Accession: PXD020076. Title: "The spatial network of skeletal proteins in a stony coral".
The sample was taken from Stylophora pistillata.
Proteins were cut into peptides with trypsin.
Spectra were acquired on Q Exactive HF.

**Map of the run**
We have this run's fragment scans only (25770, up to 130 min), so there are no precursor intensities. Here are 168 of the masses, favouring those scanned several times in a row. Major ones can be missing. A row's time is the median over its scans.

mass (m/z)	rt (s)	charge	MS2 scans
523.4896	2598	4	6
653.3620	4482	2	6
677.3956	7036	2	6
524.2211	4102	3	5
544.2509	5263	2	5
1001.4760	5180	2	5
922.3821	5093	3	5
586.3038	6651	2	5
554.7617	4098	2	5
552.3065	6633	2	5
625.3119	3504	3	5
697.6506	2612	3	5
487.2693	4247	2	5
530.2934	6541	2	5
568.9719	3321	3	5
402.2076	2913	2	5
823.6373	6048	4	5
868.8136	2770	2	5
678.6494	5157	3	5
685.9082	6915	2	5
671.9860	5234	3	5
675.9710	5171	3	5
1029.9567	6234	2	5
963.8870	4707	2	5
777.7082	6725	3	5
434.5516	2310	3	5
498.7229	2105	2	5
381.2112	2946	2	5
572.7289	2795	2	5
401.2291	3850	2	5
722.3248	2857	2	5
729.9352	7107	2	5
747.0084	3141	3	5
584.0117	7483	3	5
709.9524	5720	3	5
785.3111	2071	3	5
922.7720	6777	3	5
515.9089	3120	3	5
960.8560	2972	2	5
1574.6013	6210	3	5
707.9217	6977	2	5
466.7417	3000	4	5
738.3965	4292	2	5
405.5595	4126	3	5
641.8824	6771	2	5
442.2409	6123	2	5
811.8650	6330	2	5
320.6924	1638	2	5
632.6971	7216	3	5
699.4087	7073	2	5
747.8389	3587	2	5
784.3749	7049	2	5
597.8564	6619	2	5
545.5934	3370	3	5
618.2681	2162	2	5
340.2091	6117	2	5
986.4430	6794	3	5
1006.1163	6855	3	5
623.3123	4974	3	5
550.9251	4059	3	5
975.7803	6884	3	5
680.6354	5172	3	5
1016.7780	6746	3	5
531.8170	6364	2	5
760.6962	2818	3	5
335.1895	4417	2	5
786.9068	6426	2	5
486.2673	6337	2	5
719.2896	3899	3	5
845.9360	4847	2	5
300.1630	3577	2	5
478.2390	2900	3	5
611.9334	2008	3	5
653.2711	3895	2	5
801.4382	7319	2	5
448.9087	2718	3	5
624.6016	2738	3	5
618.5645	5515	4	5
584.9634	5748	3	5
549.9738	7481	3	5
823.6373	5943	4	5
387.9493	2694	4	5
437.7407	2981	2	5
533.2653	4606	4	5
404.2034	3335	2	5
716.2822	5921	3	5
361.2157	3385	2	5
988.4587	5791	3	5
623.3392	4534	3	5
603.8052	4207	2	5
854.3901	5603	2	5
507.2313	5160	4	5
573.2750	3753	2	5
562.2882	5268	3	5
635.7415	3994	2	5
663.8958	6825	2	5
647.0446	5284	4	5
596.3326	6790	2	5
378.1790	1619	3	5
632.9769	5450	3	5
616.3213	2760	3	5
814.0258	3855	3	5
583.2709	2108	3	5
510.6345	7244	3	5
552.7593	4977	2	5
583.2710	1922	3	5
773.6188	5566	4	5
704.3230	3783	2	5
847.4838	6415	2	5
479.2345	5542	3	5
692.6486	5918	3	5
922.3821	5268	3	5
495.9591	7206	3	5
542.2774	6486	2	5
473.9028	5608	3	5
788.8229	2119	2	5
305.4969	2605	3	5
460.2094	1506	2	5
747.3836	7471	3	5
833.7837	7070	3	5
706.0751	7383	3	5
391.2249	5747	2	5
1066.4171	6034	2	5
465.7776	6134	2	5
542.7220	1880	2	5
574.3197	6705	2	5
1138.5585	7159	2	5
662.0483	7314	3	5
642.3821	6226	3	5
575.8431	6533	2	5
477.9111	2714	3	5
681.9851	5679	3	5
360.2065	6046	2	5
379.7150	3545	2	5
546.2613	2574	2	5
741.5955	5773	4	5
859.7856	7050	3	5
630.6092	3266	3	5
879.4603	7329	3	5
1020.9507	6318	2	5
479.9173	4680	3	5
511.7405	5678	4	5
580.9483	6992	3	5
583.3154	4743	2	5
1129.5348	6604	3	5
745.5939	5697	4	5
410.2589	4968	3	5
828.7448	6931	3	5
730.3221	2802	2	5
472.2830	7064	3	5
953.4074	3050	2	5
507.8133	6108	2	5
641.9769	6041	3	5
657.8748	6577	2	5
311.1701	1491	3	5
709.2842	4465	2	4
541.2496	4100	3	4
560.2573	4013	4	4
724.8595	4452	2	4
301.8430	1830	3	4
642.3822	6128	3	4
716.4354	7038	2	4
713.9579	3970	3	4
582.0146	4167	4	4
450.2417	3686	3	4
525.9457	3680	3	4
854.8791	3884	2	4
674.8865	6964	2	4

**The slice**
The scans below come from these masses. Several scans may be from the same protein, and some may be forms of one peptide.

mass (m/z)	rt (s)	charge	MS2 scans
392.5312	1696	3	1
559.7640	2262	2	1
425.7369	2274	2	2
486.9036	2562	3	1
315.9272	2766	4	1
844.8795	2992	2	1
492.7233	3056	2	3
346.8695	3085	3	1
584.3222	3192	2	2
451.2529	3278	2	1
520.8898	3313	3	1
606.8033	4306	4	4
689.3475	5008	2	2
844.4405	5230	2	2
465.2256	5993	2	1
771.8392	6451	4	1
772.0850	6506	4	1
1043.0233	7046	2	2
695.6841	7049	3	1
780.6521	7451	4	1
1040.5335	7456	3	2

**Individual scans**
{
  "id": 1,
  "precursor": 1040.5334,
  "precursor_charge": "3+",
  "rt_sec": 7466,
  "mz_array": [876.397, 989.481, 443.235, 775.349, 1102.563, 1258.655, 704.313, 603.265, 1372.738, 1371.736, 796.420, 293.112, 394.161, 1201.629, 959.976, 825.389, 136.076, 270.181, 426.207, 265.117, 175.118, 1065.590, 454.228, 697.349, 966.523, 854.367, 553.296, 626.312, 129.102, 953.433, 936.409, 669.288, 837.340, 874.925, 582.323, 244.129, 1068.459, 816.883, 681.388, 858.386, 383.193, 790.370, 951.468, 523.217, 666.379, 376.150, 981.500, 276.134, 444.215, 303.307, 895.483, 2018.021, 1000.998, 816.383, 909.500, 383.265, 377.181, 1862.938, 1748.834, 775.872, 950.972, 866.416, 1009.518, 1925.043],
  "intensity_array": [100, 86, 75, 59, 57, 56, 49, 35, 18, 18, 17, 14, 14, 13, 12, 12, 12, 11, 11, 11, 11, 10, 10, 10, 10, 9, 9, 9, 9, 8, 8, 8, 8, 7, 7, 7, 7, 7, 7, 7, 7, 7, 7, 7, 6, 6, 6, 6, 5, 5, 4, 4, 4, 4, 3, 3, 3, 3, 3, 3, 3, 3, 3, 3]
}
First choice: YETFQNAVDKPDGLAVLGVLITATC(cam)PGNR
How sure: secure
From: carbonic anhydrase (CA2, C0IX24)
Peak labels: {"876.397": "y8", "989.481": "y9", "443.235": "y4", "775.349": "y7", "1102.563": "y10", "1258.655": "y12", "704.313": "y6", "603.265": "y5", "1372.738": "y13 M+1", "1371.736": "y13", "293.112": "b2", "394.161": "b3", "1201.629": "y11", "959.976": "b18++", "825.389": "b15++", "136.076": "immonium Y", "270.181": "int. VLG", "426.207": "y4-NH3", "265.117": "a2", "175.118": "y1", "454.228": "int. PDGLA", "854.367": "b7", "553.296": "int. PDGLAV", "953.433": "b8", "936.409": "b8-NH3", "669.288": "b5", "837.340": "b7-NH3", "874.925": "b16++", "244.129": "int. DK", "1068.459": "b9", "816.883": "b15-NH3++", "858.386": "y8-H2O", "383.193": "int. PDGL", "951.468": "b18-NH3++", "523.217": "b4-H2O", "376.150": "b3-H2O", "276.134": "int. FQ", "2018.021": "b19", "1000.998": "b19-NH3++", "816.383": "b15-H2O++", "383.265": "int. LGVL", "377.181": "int. TFQ", "1748.834": "b16", "950.972": "b18-H2O++", "866.416": "b16-NH3++", "1009.518": "b19++"}

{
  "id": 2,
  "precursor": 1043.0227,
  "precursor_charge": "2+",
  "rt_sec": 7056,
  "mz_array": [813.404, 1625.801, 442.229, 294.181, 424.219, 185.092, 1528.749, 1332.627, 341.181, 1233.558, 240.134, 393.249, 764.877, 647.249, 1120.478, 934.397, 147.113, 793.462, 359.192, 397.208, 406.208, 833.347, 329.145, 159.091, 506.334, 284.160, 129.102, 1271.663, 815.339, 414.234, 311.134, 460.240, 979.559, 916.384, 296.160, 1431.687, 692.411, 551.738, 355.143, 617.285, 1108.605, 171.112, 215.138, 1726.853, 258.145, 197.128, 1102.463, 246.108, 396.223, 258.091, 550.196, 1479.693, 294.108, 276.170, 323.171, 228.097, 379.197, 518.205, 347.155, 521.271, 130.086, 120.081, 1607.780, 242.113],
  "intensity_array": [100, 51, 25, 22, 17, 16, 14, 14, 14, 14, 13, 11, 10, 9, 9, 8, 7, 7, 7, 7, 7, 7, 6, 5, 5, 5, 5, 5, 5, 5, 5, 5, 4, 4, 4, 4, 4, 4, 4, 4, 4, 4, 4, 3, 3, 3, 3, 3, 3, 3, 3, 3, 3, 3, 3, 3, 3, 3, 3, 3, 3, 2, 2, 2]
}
First choice: GSLTTPPC(cam)YESVTWIVFK
How sure: secure
From: carbonic anhydrase (CA2, C0IX24)
Peak labels: {"813.404": "y13++", "1625.801": "y13", "442.229": "b5-H2O", "294.181": "y2", "1528.749": "y12", "341.181": "b4-H2O", "240.134": "b3-H2O", "393.249": "y3", "764.877": "y12++", "647.249": "int. PPC(cam)YE", "147.113": "y1", "793.462": "y6", "359.192": "b4", "397.208": "int. TTPP", "159.091": "immonium W", "506.334": "y4", "129.102": "y1-H2O", "1271.663": "y10", "460.240": "b5", "979.559": "y8", "296.160": "int. TPP", "1431.687": "y11", "692.411": "y5", "355.143": "int. PPC(cam)", "1108.605": "y9", "215.138": "int. LT", "1726.853": "y14", "258.145": "b3", "197.128": "int. LT-H2O", "258.091": "int. PC(cam)", "550.196": "int. PC(cam)YE", "276.170": "y2-H2O", "518.205": "int. PPC(cam)Y", "130.086": "y1-NH3", "120.081": "immonium F", "1607.780": "y13-H2O"}

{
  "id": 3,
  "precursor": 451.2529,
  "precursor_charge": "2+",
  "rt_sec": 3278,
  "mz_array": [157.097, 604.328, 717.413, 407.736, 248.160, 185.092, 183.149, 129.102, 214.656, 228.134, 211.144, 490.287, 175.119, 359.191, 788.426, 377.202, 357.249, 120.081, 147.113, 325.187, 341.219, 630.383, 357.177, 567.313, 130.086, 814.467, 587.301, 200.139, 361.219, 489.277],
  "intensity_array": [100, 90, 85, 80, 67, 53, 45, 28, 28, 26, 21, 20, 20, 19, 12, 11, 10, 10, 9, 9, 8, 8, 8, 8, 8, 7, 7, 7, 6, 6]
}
First choice: SPINIETK
How sure: secure
From: carbonic anhydrase (CA2, C0IX24)
Peak labels: {"157.097": "a2", "604.328": "y5", "717.413": "y6", "407.736": "y7++", "248.160": "y2", "185.092": "b2", "183.149": "int. PI-CO", "129.102": "y1-H2O", "228.134": "int. IN", "211.144": "int. PI", "490.287": "y4", "359.191": "y3-H2O", "377.202": "y3", "147.113": "y1", "325.187": "int. PIN", "341.219": "int. INI", "357.177": "int. NIE", "567.313": "int. PINIE", "130.086": "y1-NH3", "814.467": "y7", "587.301": "y5-NH3", "200.139": "int. IN-CO"}

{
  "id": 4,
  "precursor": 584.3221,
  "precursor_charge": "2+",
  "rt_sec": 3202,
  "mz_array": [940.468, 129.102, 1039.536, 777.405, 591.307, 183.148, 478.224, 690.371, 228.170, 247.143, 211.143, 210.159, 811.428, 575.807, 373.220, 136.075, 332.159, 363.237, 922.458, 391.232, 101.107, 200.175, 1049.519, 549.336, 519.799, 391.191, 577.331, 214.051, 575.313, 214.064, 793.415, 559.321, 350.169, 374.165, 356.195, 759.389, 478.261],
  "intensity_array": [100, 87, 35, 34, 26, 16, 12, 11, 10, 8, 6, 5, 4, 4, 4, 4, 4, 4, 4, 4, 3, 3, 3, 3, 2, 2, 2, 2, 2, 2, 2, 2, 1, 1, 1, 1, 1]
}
First choice: KVYSVLSSRE
How sure: secure
From: carbonic anhydrase (CA2, C0IX24)
Peak labels: {"940.468": "y8", "1039.536": "y9", "777.405": "y7", "591.307": "y5", "478.224": "y4", "690.371": "y6", "228.170": "b2", "211.143": "b2-NH3", "210.159": "b2-H2O", "575.807": "p-NH3++", "373.220": "b3-H2O", "136.075": "immonium Y", "332.159": "int. VYS-H2O", "363.237": "a3", "922.458": "y8-H2O", "391.232": "b3", "101.107": "a1", "200.175": "a2", "549.336": "a5", "391.191": "y3", "577.331": "b5", "575.313": "p-H2O++", "559.321": "b5-H2O", "350.169": "int. VYS", "374.165": "y3-NH3", "759.389": "y7-H2O", "478.261": "b4"}

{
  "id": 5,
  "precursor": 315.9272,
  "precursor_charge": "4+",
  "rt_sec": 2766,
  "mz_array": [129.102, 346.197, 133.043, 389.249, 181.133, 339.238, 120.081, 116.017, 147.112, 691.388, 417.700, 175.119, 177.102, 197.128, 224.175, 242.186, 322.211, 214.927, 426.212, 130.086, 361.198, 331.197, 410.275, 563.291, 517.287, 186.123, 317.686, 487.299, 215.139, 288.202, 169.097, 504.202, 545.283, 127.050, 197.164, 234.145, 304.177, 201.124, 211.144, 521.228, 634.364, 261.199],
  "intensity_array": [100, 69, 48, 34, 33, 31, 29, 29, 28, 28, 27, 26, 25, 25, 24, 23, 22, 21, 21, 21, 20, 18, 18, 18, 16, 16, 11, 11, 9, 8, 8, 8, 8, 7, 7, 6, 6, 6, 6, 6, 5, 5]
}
First choice: unknown

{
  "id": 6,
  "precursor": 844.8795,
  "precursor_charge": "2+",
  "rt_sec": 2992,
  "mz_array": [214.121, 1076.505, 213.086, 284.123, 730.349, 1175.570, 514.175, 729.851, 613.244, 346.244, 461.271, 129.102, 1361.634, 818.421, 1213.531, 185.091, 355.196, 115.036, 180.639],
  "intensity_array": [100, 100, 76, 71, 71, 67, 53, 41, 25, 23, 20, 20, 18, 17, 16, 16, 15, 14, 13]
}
First choice: DDPDAVEEEEVDAKK
How sure: secure
From: carbonic anhydrase (CA2, C0IX24)
Peak labels: {"1076.505": "y9", "213.086": "int. DP", "284.123": "int. PDA", "730.349": "y13++ M+1", "1175.570": "y10", "514.175": "b5", "729.851": "y13++", "613.244": "b6", "346.244": "y3", "461.271": "y4", "129.102": "y1-H2O", "1361.634": "y12", "818.421": "y7", "185.091": "int. DP-CO"}

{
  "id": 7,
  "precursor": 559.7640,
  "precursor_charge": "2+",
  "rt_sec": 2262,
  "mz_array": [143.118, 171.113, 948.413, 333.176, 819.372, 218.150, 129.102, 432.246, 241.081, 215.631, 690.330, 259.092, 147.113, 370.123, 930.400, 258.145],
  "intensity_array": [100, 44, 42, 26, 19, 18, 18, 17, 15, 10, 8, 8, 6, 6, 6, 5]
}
First choice: AVEEEEVDAK
How sure: secure
From: carbonic anhydrase (CA2, C0IX24)
Peak labels: {"143.118": "a2", "171.113": "b2", "948.413": "y8", "333.176": "y3", "819.372": "y7", "218.150": "y2", "129.102": "y1-H2O", "432.246": "y4", "241.081": "int. EE-H2O", "690.330": "y6", "259.092": "int. EE", "147.113": "y1", "930.400": "y8-H2O"}

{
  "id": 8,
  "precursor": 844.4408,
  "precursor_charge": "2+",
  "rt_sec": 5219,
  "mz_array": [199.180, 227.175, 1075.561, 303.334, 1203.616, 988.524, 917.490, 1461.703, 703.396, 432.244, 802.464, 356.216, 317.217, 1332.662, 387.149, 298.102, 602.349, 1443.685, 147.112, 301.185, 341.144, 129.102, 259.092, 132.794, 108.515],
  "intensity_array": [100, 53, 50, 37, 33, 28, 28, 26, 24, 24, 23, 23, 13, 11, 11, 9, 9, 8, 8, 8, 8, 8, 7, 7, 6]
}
First choice: IIEEGASAN(deam)VTAVDGIK
How sure: secure
From: carbonic anhydrase (CA2, C0IX24)
Peak labels: {"199.180": "a2", "227.175": "b2", "1075.561": "y11", "1203.616": "y13", "988.524": "y10", "917.490": "y9", "1461.703": "y15", "703.396": "y7", "432.244": "y4", "802.464": "y8", "356.216": "b3", "317.217": "y3", "1332.662": "y14", "387.149": "int. EEGA", "602.349": "y6", "1443.685": "y15-H2O", "147.112": "y1", "129.102": "y1-H2O", "259.092": "int. EE"}

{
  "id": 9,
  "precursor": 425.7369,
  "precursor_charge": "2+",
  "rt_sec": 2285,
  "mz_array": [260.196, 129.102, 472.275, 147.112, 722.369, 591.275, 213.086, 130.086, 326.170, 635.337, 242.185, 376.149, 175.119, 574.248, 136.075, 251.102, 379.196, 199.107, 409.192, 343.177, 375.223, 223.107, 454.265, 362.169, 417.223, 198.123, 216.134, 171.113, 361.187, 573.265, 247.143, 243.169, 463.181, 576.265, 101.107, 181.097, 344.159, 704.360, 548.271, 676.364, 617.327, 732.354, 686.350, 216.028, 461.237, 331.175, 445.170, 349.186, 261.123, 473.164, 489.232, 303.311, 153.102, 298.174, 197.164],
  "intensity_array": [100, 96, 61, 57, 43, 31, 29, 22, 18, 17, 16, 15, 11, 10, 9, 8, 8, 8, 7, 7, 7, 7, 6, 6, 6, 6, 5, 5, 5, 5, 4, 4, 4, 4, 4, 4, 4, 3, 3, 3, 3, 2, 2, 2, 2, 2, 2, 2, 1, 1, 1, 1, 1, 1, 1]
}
First choice: KSYPDLK
How sure: secure
From: carbonic anhydrase (CA2, C0IX24)
Peak labels: {"260.196": "y2", "129.102": "y1-H2O", "472.275": "y4", "147.112": "y1", "722.369": "y6", "591.275": "b5", "213.086": "int. PD", "130.086": "y1-NH3", "326.170": "int. PDL", "635.337": "y5", "242.185": "y2-H2O", "376.149": "int. YPD", "574.248": "b5-NH3", "136.075": "immonium Y", "251.102": "int. SY", "379.196": "b3", "199.107": "b2-NH3", "375.223": "y3", "223.107": "int. SY-CO", "454.265": "y4-H2O", "362.169": "b3-NH3", "417.223": "p-NH3++", "198.123": "b2-H2O", "216.134": "b2", "361.187": "b3-H2O", "573.265": "b5-H2O", "243.169": "y2-NH3", "463.181": "int. SYPD", "101.107": "a1", "704.360": "b6", "676.364": "a6", "617.327": "y5-H2O", "686.350": "b6-H2O", "261.123": "int. YP", "489.232": "int. YPDL"}

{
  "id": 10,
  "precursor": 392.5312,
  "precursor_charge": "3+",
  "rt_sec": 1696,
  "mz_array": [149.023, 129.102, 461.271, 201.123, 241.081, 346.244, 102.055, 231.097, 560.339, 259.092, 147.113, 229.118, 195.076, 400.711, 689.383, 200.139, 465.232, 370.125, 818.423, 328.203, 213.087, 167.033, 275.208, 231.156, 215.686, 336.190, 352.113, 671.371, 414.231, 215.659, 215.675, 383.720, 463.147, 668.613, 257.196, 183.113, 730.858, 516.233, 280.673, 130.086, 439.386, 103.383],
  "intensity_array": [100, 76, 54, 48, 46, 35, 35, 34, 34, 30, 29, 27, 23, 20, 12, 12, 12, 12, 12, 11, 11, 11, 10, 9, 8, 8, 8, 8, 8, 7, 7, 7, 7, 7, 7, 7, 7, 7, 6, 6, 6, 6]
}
Compared with scan 6, this peptide measures about 513.17 Da lighter. The peaks in common include that scan's y3, y4 and y7.
First choice: VEEEEVDAKK
How sure: secure
From: carbonic anhydrase (CA2, C0IX24)
Peak labels: {"129.102": "y1-H2O", "461.271": "y4", "201.123": "a2", "346.244": "y3", "102.055": "immonium E", "560.339": "y5", "147.113": "y1", "229.118": "b2", "400.711": "y7-H2O++", "689.383": "y6", "465.232": "y8-H2O++", "818.423": "y7", "275.208": "y2", "336.190": "y6-H2O++", "671.371": "y6-H2O", "414.231": "int. VDAK", "257.196": "y2-H2O", "280.673": "y5++", "130.086": "y1-NH3"}

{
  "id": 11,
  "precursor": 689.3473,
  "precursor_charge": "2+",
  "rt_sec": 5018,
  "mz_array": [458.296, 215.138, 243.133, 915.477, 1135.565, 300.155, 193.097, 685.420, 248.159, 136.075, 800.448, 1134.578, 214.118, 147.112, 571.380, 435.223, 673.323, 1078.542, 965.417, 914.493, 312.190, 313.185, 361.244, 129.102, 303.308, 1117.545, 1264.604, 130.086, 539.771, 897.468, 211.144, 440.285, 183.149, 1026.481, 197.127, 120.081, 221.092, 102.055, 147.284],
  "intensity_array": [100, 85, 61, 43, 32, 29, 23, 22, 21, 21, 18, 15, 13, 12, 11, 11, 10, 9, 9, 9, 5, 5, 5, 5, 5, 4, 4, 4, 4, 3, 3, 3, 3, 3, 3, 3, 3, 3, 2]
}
First choice: LEGYN(deam)NELPVTK
How sure: probable
From: Neurexin-like protein (M1SN50)
Peak labels: {"215.138": "a2", "243.133": "b2", "915.477": "y8", "1135.565": "y10", "300.155": "b3", "193.097": "int. GY-CO", "248.159": "y2", "136.075": "immonium Y", "800.448": "y7", "147.112": "y1", "1078.542": "y9", "129.102": "y1-H2O", "1117.545": "y10-H2O", "1264.604": "y11", "130.086": "y1-NH3", "539.771": "y9++", "897.468": "y8-H2O", "211.144": "int. LP", "183.149": "int. LP-CO", "197.127": "int. PV", "221.092": "int. GY", "102.055": "immonium E"}

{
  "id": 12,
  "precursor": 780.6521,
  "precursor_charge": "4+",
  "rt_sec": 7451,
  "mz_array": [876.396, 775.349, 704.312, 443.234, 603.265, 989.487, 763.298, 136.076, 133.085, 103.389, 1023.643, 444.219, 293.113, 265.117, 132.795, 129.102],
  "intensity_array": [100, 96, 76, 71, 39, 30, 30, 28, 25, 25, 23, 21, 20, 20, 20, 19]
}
Same neutral mass as scan 1, in a different charge state and at about the same time. Shared peaks include scan 1's b2, y4, y5, y6, y7, y8 and y9.
First choice: YETFQNAVDKPDGLAVLGVLITATC(cam)PGNR
How sure: probable
From: carbonic anhydrase (CA2, C0IX24)
Peak labels: {"876.396": "y8", "775.349": "y7", "704.312": "y6", "443.234": "y4", "603.265": "y5", "989.487": "y9", "136.076": "immonium Y", "293.113": "b2", "265.117": "a2"}

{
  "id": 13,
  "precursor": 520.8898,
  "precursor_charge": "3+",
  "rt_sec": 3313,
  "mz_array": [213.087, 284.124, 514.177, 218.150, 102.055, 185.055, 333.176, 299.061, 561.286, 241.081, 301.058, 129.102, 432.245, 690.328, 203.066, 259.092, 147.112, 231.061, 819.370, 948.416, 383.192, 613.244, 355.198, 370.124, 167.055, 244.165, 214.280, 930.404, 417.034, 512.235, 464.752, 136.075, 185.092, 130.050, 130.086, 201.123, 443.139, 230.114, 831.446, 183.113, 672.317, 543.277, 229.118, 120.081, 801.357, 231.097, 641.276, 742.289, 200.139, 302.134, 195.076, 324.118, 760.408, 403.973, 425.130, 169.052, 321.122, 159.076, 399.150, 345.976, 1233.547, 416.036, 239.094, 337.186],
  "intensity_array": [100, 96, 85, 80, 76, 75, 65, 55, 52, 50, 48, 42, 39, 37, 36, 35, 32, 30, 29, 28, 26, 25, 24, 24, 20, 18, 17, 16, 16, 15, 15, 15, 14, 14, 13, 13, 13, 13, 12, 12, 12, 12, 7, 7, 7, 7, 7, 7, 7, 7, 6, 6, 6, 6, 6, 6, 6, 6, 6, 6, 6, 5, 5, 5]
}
Compared with scan 6, the neutral mass is about 128.10 Da lighter. Shared peaks include scan 6's b5 and b6. Shifted by that mass: that scan's y3 to 218.150 (y2 here), y4 to 333.176 (y3 here), y7 to 690.328 (y6 here), y9 to 948.416 (y8 here), y12 to 1233.547 (y11 here).
First choice: DDPDAVEEEEVDAK
How sure: secure
From: carbonic anhydrase (CA2, C0IX24)
Peak labels: {"213.087": "int. DP", "284.124": "int. PDA", "514.177": "b5", "218.150": "y2", "102.055": "immonium E", "333.176": "y3", "561.286": "y5", "241.081": "int. EE-H2O", "129.102": "y1-H2O", "432.245": "y4", "690.328": "y6", "203.066": "a2", "259.092": "int. EE", "147.112": "y1", "231.061": "b2", "819.370": "y7", "948.416": "y8", "383.192": "int. PDAV", "613.244": "b6", "930.404": "y8-H2O", "512.235": "int. PDAVE", "185.092": "int. DP-CO", "130.086": "y1-NH3", "201.123": "y2-NH3", "443.139": "b4", "672.317": "y6-H2O", "543.277": "y5-H2O", "229.118": "int. VE", "801.357": "y7-H2O", "231.097": "int. EE-CO", "641.276": "int. PDAVEE", "742.289": "b7", "200.139": "y2-H2O", "425.130": "b4-H2O", "399.150": "int. DPDA", "1233.547": "y11"}

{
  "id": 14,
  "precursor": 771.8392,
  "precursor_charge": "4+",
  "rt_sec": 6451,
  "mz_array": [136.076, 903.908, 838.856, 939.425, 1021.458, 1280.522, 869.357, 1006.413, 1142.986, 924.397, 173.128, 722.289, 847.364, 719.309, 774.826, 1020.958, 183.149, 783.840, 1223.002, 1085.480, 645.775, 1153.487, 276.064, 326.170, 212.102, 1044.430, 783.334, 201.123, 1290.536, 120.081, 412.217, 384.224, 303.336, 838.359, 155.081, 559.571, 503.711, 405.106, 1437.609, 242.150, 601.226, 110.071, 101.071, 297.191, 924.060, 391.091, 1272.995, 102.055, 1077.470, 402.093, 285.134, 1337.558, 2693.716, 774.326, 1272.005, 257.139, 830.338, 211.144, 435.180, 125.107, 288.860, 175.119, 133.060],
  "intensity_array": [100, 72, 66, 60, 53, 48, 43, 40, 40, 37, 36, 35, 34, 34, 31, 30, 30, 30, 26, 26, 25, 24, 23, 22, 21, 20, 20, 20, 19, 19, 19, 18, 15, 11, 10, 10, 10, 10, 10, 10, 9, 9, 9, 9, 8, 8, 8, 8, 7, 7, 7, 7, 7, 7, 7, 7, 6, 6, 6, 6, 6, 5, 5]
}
First choice: LSGGPLDC(cam)DEYALQQFHFHFGC(cam)ENSR
How sure: secure
From: carbonic anhydrase (CA2, C0IX24)
Peak labels: {"136.076": "immonium Y", "903.908": "y14++", "838.856": "y13-NH3++", "939.425": "y15++", "1021.458": "y16++ M+1", "1280.522": "y20++", "869.357": "y7", "1006.413": "y8", "1142.986": "y18++", "173.128": "a2", "722.289": "y6", "847.364": "y13++", "719.309": "y11++", "774.826": "y12-NH3++", "1020.958": "y16++", "183.149": "int. PL-CO", "783.840": "y12++ M+1", "1223.002": "y19++", "1085.480": "y17++", "645.775": "y10++", "1153.487": "y9", "276.064": "int. DC(cam)", "326.170": "int. PLD", "212.102": "int. GGP", "1044.430": "b10", "783.334": "y12++", "201.123": "b2", "1290.536": "y10", "120.081": "immonium F", "412.217": "b5", "384.224": "a5", "838.359": "y13-H2O++", "155.081": "int. GP", "503.711": "y8++", "405.106": "int. C(cam)DE", "1437.609": "y11", "242.150": "int. LQ", "601.226": "int. PLDC(cam)D", "110.071": "immonium H", "101.071": "immonium Q", "924.060": "y22+++", "391.091": "int. DC(cam)D", "102.055": "immonium E", "285.134": "int. FH", "774.326": "y12-H2O++", "1272.005": "y20-NH3++", "257.139": "int. FH-CO", "211.144": "int. PL", "435.180": "y7++", "175.119": "y1"}

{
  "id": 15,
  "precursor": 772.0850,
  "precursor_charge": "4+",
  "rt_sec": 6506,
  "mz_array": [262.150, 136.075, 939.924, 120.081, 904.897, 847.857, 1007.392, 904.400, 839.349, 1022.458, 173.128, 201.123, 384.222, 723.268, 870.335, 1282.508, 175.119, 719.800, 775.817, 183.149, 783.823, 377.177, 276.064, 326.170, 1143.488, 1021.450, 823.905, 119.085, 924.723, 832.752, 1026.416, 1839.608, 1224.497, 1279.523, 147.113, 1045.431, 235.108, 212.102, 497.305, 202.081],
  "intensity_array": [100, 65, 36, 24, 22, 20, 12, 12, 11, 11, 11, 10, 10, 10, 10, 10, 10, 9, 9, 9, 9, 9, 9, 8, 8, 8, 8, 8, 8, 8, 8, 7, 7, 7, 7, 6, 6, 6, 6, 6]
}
Compared with scan 14, the neutral mass is about 0.98 Da heavier. The peaks in common include scan 14's b2 and y1. Shifted by that mass, divided by the ion's charge: scan 14's y6 to 723.268, y7 to 870.335, y8 to 1007.392, y11++ to 719.800, y12++ to 783.823.
First choice: LSGGPLDC(cam)DEYALQQFHFHFGC(cam)EN(deam)SR
How sure: secure
From: carbonic anhydrase (CA2, C0IX24)
Peak labels: {"262.150": "y2", "136.075": "immonium Y", "939.924": "y15++", "120.081": "immonium F", "904.897": "y14++ M+1", "847.857": "y13++", "1007.392": "y8", "904.400": "y14++", "839.349": "y13-NH3++", "173.128": "a2", "201.123": "b2", "723.268": "y6", "870.335": "y7", "175.119": "y1", "719.800": "y11++", "783.823": "y12++", "377.177": "y3", "276.064": "int. DC(cam)", "326.170": "int. PLD", "1143.488": "y18++", "1021.450": "y16++", "1026.416": "b10-H2O", "235.108": "int. YA", "212.102": "int. GGP", "202.081": "int. SGG"}

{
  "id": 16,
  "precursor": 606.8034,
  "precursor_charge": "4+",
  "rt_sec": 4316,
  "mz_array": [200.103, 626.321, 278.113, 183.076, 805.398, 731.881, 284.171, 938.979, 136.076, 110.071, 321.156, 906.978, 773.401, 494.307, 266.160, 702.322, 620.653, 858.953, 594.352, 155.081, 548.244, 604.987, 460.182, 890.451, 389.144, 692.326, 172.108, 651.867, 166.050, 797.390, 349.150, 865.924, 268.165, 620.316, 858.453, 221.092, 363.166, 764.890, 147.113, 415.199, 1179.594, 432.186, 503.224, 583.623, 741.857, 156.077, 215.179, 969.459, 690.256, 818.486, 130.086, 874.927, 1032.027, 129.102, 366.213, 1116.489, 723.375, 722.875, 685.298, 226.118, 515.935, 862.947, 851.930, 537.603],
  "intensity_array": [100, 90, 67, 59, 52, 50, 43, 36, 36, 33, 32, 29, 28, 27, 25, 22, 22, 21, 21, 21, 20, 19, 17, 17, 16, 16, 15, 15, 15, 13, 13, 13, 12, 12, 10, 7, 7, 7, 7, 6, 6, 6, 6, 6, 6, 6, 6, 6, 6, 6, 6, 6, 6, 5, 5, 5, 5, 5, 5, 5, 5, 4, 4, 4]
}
First choice: AQYGGAPGLMC(cam)DN(deam)IRPVQPLHK isolated at M+1
How sure: probable
From: carbonic anhydrase (CA2, C0IX24)
Peak labels: {"200.103": "b2", "278.113": "int. YGG", "183.076": "b2-NH3", "284.171": "y2", "136.076": "immonium Y", "110.071": "immonium H", "494.307": "y4", "266.160": "y2-H2O", "702.322": "b8", "548.244": "b6", "460.182": "b5-NH3", "172.108": "a2", "797.390": "b9-H2O", "349.150": "int. QYG", "268.165": "int. PGL", "363.166": "b3", "147.113": "y1", "818.486": "y7", "130.086": "y1-NH3", "129.102": "y1-H2O", "685.298": "b8-NH3", "226.118": "int. GAP"}

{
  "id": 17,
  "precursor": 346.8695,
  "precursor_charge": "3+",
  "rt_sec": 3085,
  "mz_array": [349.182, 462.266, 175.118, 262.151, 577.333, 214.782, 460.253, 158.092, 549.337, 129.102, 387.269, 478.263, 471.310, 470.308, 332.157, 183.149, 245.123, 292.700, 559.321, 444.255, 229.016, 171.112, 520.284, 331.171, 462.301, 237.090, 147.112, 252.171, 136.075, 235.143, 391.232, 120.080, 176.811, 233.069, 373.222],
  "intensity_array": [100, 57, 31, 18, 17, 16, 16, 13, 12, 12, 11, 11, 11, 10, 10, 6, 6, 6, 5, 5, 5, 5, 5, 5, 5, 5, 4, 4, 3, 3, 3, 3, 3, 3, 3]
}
Relative to scan 4, the neutral mass is about 129.04 Da lighter. Shared peaks include scan 4's b3, b4 and b5. Shifted by that mass: scan 4's y3 to 262.151 (y2 here), y4 to 349.182 (y3 here), y5 to 462.266 (y4 here).
First choice: KVYSVLSSR
How sure: secure
From: carbonic anhydrase (CA2, C0IX24)
Peak labels: {"349.182": "y3", "462.266": "y4", "175.118": "y1", "262.151": "y2", "577.333": "b5", "460.253": "b4-H2O", "158.092": "y1-NH3", "549.337": "a5", "478.263": "b4", "332.157": "y3-NH3", "245.123": "y2-NH3", "559.321": "b5-H2O", "444.255": "y4-H2O", "331.171": "y3-H2O", "136.075": "immonium Y", "391.232": "b3", "373.222": "b3-H2O"}

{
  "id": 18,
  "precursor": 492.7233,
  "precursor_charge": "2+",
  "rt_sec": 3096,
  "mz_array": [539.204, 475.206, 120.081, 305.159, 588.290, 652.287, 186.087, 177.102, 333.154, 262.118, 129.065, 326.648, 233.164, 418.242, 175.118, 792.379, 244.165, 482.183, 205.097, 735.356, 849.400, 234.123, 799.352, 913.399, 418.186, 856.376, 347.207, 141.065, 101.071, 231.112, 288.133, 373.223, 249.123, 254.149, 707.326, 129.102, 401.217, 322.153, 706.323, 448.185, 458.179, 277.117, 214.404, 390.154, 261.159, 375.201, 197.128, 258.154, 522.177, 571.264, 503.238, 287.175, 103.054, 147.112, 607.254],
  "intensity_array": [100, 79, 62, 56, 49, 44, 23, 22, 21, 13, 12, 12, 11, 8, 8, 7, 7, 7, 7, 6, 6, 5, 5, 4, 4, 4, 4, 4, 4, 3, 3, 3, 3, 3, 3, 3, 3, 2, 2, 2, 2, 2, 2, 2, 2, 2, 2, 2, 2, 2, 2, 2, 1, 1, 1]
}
First choice: AGGFIGC(cam)M(ox)R
How sure: secure
From: Neurexin-like protein (M1SN50)
Peak labels: {"539.204": "y4", "475.206": "y4-CH4SO", "120.081": "immonium F", "305.159": "a4", "588.290": "y5-CH4SO", "652.287": "y5", "186.087": "b3", "177.102": "int. GF-CO", "333.154": "b4", "262.118": "int. GGF", "129.065": "b2", "326.648": "y5++", "233.164": "int. FI-CO", "175.118": "y1", "792.379": "y7-CH4SO", "482.183": "y3", "205.097": "int. GF", "735.356": "y6-CH4SO", "849.400": "y8-CH4SO", "799.352": "y6", "913.399": "y8", "418.186": "y3-CH4SO", "856.376": "y7", "101.071": "a2", "322.153": "y2", "261.159": "int. FI", "375.201": "int. GGFI", "258.154": "y2-CH4SO", "522.177": "y4-NH3"}

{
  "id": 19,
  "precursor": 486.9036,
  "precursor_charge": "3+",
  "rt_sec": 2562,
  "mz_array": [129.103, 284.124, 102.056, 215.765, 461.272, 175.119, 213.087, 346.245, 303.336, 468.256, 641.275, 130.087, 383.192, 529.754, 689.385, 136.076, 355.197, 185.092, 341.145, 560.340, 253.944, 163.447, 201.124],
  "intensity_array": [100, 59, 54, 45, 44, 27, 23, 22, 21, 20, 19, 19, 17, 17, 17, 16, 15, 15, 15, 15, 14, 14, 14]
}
Compared with scan 6, this peptide measures about 230.06 Da lighter. The peaks in common include that scan's y3 and y4. Moved by the same mass: scan 6's b5 to 284.124 (b3 here), b6 to 383.192 (b4 here).
First choice: PDAVEEEEVDAKK
How sure: secure
From: carbonic anhydrase (CA2, C0IX24)
Peak labels: {"129.103": "y1-H2O", "284.124": "b3", "102.056": "immonium E", "461.272": "y4", "213.087": "b2", "346.245": "y3", "641.275": "b6", "130.087": "y1-NH3", "383.192": "b4", "529.754": "y9-H2O++", "689.385": "y6", "355.197": "a4", "185.092": "a2", "560.340": "y5"}

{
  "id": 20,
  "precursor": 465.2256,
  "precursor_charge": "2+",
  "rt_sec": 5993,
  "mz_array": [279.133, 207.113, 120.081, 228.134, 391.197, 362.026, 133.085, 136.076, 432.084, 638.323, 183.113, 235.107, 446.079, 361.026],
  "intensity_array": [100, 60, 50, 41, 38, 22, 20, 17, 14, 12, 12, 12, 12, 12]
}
First choice: LNYLM(ox)PY
How sure: probable
From: carbonic anhydrase (CA2, C0IX24)
Peak labels: {"279.133": "y2", "228.134": "b2", "391.197": "b3", "136.076": "immonium Y", "638.323": "y5-CH4SO"}

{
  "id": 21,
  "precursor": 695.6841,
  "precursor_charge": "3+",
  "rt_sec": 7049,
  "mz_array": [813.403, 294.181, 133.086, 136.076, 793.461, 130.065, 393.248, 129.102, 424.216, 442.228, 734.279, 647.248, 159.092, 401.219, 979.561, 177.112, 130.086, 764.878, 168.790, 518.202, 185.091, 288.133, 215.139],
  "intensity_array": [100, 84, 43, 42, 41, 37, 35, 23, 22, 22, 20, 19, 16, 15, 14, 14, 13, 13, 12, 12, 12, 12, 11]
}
Same neutral mass as scan 2, at another charge and at about the same time. Recurring here: scan 2's y2, y3, y6, y8, y12++ and y13++.
First choice: GSLTTPPC(cam)YESVTWIVFK
How sure: probable
From: carbonic anhydrase (CA2, C0IX24)
Peak labels: {"813.403": "y13++", "294.181": "y2", "136.076": "immonium Y", "793.461": "y6", "393.248": "y3", "129.102": "y1-H2O", "442.228": "b5-H2O", "734.279": "int. PPC(cam)YES", "647.248": "int. PPC(cam)YE", "159.092": "immonium W", "401.219": "int. TWI", "979.561": "y8", "130.086": "y1-NH3", "764.878": "y12++", "518.202": "int. PPC(cam)Y", "288.133": "int. TW", "215.139": "int. LT"}

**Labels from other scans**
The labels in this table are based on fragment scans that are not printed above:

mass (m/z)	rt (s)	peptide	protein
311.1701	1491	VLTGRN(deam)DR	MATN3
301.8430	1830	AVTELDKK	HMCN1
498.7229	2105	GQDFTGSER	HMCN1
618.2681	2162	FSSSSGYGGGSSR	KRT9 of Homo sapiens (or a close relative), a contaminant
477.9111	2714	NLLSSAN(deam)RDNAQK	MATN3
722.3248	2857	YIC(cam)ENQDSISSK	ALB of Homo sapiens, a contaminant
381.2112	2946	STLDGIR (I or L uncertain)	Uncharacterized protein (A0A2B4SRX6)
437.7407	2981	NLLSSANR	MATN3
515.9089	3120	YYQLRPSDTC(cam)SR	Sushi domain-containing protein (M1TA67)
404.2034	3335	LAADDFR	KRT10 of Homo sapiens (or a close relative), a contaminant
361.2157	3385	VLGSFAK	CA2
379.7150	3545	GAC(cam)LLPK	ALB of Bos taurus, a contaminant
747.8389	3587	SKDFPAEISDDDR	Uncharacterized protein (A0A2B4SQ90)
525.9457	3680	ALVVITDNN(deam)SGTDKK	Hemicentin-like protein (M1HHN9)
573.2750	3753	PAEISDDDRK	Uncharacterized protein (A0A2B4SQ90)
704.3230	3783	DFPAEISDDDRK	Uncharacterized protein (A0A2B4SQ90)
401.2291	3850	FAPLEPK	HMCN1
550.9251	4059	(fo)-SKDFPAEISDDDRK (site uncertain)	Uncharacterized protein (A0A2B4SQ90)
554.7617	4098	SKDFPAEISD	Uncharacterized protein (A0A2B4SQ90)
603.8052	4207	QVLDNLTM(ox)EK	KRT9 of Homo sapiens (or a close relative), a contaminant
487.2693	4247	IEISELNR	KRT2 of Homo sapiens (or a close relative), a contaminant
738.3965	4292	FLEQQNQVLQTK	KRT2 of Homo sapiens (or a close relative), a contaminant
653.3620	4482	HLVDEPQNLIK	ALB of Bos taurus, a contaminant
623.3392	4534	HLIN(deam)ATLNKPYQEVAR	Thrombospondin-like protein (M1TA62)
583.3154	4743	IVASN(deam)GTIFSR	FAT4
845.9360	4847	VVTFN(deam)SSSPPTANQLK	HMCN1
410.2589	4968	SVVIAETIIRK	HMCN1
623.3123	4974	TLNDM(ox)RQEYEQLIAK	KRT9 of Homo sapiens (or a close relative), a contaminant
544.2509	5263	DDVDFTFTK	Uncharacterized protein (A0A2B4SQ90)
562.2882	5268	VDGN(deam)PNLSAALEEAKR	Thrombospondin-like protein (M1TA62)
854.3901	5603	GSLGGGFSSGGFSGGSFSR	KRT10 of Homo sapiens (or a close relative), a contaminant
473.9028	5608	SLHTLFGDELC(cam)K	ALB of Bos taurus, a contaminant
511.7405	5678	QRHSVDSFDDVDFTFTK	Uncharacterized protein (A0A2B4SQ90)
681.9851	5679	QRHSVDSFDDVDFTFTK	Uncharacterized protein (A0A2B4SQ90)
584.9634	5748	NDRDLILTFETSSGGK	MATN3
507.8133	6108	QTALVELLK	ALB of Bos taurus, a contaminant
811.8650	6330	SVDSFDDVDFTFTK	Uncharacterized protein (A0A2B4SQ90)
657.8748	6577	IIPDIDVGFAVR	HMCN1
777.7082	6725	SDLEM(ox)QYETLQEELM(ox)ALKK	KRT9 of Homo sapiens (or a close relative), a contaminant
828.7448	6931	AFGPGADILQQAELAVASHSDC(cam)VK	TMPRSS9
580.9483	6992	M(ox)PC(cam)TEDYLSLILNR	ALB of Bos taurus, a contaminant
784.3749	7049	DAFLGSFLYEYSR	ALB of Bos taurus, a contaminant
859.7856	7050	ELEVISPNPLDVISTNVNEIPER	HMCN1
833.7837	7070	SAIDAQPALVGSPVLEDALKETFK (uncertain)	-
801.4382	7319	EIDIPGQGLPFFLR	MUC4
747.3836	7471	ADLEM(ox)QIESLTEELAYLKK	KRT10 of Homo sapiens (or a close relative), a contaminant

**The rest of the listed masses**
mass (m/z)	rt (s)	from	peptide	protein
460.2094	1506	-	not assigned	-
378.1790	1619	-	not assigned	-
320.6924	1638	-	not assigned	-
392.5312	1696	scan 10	VEEEEVDAKK	CA2
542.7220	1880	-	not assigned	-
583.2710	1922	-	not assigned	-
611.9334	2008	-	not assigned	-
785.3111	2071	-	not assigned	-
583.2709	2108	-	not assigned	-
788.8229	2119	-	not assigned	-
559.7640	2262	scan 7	AVEEEEVDAK	CA2
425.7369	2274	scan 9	KSYPDLK	CA2
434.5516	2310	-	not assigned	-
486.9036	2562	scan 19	PDAVEEEEVDAKK	CA2
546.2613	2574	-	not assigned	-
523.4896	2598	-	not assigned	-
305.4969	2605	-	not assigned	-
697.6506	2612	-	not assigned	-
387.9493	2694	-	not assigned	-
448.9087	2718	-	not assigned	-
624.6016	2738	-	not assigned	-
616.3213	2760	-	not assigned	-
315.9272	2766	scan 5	not assigned	-
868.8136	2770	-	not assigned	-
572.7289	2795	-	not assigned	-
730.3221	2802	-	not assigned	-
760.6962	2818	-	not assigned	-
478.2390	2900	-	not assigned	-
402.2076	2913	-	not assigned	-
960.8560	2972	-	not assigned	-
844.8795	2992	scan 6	DDPDAVEEEEVDAKK	CA2
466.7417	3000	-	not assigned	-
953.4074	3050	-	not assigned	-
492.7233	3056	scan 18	AGGFIGC(cam)M(ox)R	Neurexin-like protein (M1SN50)
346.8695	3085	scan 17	KVYSVLSSR	CA2
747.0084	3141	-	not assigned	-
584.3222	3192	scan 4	KVYSVLSSRE	CA2
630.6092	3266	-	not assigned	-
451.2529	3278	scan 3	SPINIETK	CA2
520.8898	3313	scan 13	DDPDAVEEEEVDAK	CA2
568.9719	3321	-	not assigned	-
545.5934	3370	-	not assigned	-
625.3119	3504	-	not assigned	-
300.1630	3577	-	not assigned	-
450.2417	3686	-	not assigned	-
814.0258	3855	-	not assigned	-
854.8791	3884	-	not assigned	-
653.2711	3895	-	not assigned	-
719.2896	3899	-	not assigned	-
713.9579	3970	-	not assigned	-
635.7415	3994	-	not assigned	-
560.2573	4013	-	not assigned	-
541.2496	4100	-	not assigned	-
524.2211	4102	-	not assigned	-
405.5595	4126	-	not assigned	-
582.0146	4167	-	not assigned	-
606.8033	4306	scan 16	AQYGGAPGLMC(cam)DN(deam)IRPVQPLHK isolated at M+1	CA2
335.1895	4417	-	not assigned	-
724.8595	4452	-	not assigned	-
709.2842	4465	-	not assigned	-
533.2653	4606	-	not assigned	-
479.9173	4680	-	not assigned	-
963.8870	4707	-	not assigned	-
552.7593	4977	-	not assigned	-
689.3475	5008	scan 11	LEGYN(deam)NELPVTK	Neurexin-like protein (M1SN50)
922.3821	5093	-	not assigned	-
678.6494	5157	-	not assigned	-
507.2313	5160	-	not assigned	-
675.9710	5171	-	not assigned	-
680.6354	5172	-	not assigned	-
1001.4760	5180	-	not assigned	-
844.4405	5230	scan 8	IIEEGASAN(deam)VTAVDGIK	CA2
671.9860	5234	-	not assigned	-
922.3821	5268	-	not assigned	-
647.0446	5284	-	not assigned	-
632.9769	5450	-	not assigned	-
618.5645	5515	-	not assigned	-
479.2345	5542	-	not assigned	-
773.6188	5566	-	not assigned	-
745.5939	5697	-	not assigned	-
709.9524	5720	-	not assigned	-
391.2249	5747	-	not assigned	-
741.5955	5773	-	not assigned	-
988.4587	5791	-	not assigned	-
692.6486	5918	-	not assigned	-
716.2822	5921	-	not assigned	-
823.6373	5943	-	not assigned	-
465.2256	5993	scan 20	LNYLM(ox)PY	CA2
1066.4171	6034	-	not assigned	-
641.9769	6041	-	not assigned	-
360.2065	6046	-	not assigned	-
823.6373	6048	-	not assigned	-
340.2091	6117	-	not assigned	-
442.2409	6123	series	probably a PEG-type polymer or detergent, in a series with steps of C2H4O	-
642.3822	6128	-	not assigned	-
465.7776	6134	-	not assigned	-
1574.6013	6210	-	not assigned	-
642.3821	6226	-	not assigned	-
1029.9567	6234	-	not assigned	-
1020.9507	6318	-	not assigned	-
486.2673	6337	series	probably a PEG-type polymer or detergent, in a series with steps of C2H4O	-
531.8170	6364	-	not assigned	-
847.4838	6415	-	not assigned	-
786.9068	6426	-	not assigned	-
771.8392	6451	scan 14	LSGGPLDC(cam)DEYALQQFHFHFGC(cam)ENSR	CA2
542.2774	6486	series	probably a PEG-type polymer or detergent, in a series with steps of C2H4O	-
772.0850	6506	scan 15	LSGGPLDC(cam)DEYALQQFHFHFGC(cam)EN(deam)SR	CA2
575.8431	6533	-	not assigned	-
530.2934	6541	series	probably a PEG-type polymer or detergent, in a series with steps of C2H4O	-
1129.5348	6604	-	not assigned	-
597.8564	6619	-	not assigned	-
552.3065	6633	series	probably a PEG-type polymer or detergent, in a series with steps of C2H4O	-
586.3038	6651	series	probably a PEG-type polymer or detergent, in a series with steps of C2H4O	-
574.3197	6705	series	probably a PEG-type polymer or detergent, in a series with steps of C2H4O	-
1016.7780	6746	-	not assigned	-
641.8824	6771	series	probably a PEG-type polymer or detergent, in a series with steps of C2H4O	-
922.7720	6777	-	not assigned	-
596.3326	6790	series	probably a PEG-type polymer or detergent, in a series with steps of C2H4O	-
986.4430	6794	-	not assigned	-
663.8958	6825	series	probably a PEG-type polymer or detergent, in a series with steps of C2H4O	-
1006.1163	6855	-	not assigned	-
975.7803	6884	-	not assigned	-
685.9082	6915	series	probably a PEG-type polymer or detergent, in a series with steps of C2H4O	-
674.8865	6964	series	probably a PEG-type polymer or detergent, in a series with steps of C2H4O	-
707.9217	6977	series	probably a PEG-type polymer or detergent, in a series with steps of C2H4O	-
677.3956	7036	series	probably a PEG-type polymer or detergent, in a series with steps of C2H4O	-
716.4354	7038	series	probably a PEG-type polymer or detergent, in a series with steps of C2H4O	-
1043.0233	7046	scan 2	GSLTTPPC(cam)YESVTWIVFK	CA2
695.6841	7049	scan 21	GSLTTPPC(cam)YESVTWIVFK	CA2
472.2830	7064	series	probably a PEG-type polymer or detergent, in a series with steps of C2H4O	-
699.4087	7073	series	probably a PEG-type polymer or detergent, in a series with steps of C2H4O	-
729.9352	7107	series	probably a PEG-type polymer or detergent, in a series with steps of C2H4O	-
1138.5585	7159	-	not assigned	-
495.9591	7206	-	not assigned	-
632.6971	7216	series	probably a PEG-type polymer or detergent, in a series with steps of C2H4O	-
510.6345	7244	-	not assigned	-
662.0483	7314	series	probably a PEG-type polymer or detergent, in a series with steps of C2H4O	-
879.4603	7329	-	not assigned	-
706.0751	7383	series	probably a PEG-type polymer or detergent, in a series with steps of C2H4O	-
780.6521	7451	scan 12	YETFQNAVDKPDGLAVLGVLITATC(cam)PGNR	CA2
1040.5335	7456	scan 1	YETFQNAVDKPDGLAVLGVLITATC(cam)PGNR	CA2
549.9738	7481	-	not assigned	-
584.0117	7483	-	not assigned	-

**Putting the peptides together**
- Scans 1, 2, 3, 4, 6, 7, 8, 9, 10, 12, 13, 14, 15, 16, 17, 19, 20 and 21: 15 peptides of carbonic anhydrase (CA2, C0IX24). These scans cover residues 45-52, 57-63, 97-122, 146-174, 186-209, 226-240, 249-266, 284-305 and 307-316 of its 316 residues.
- Scans 11 and 18: 2 peptides of Neurexin-like protein (M1SN50). These scans cover residues 230-241 and 258-266 of its 344 residues.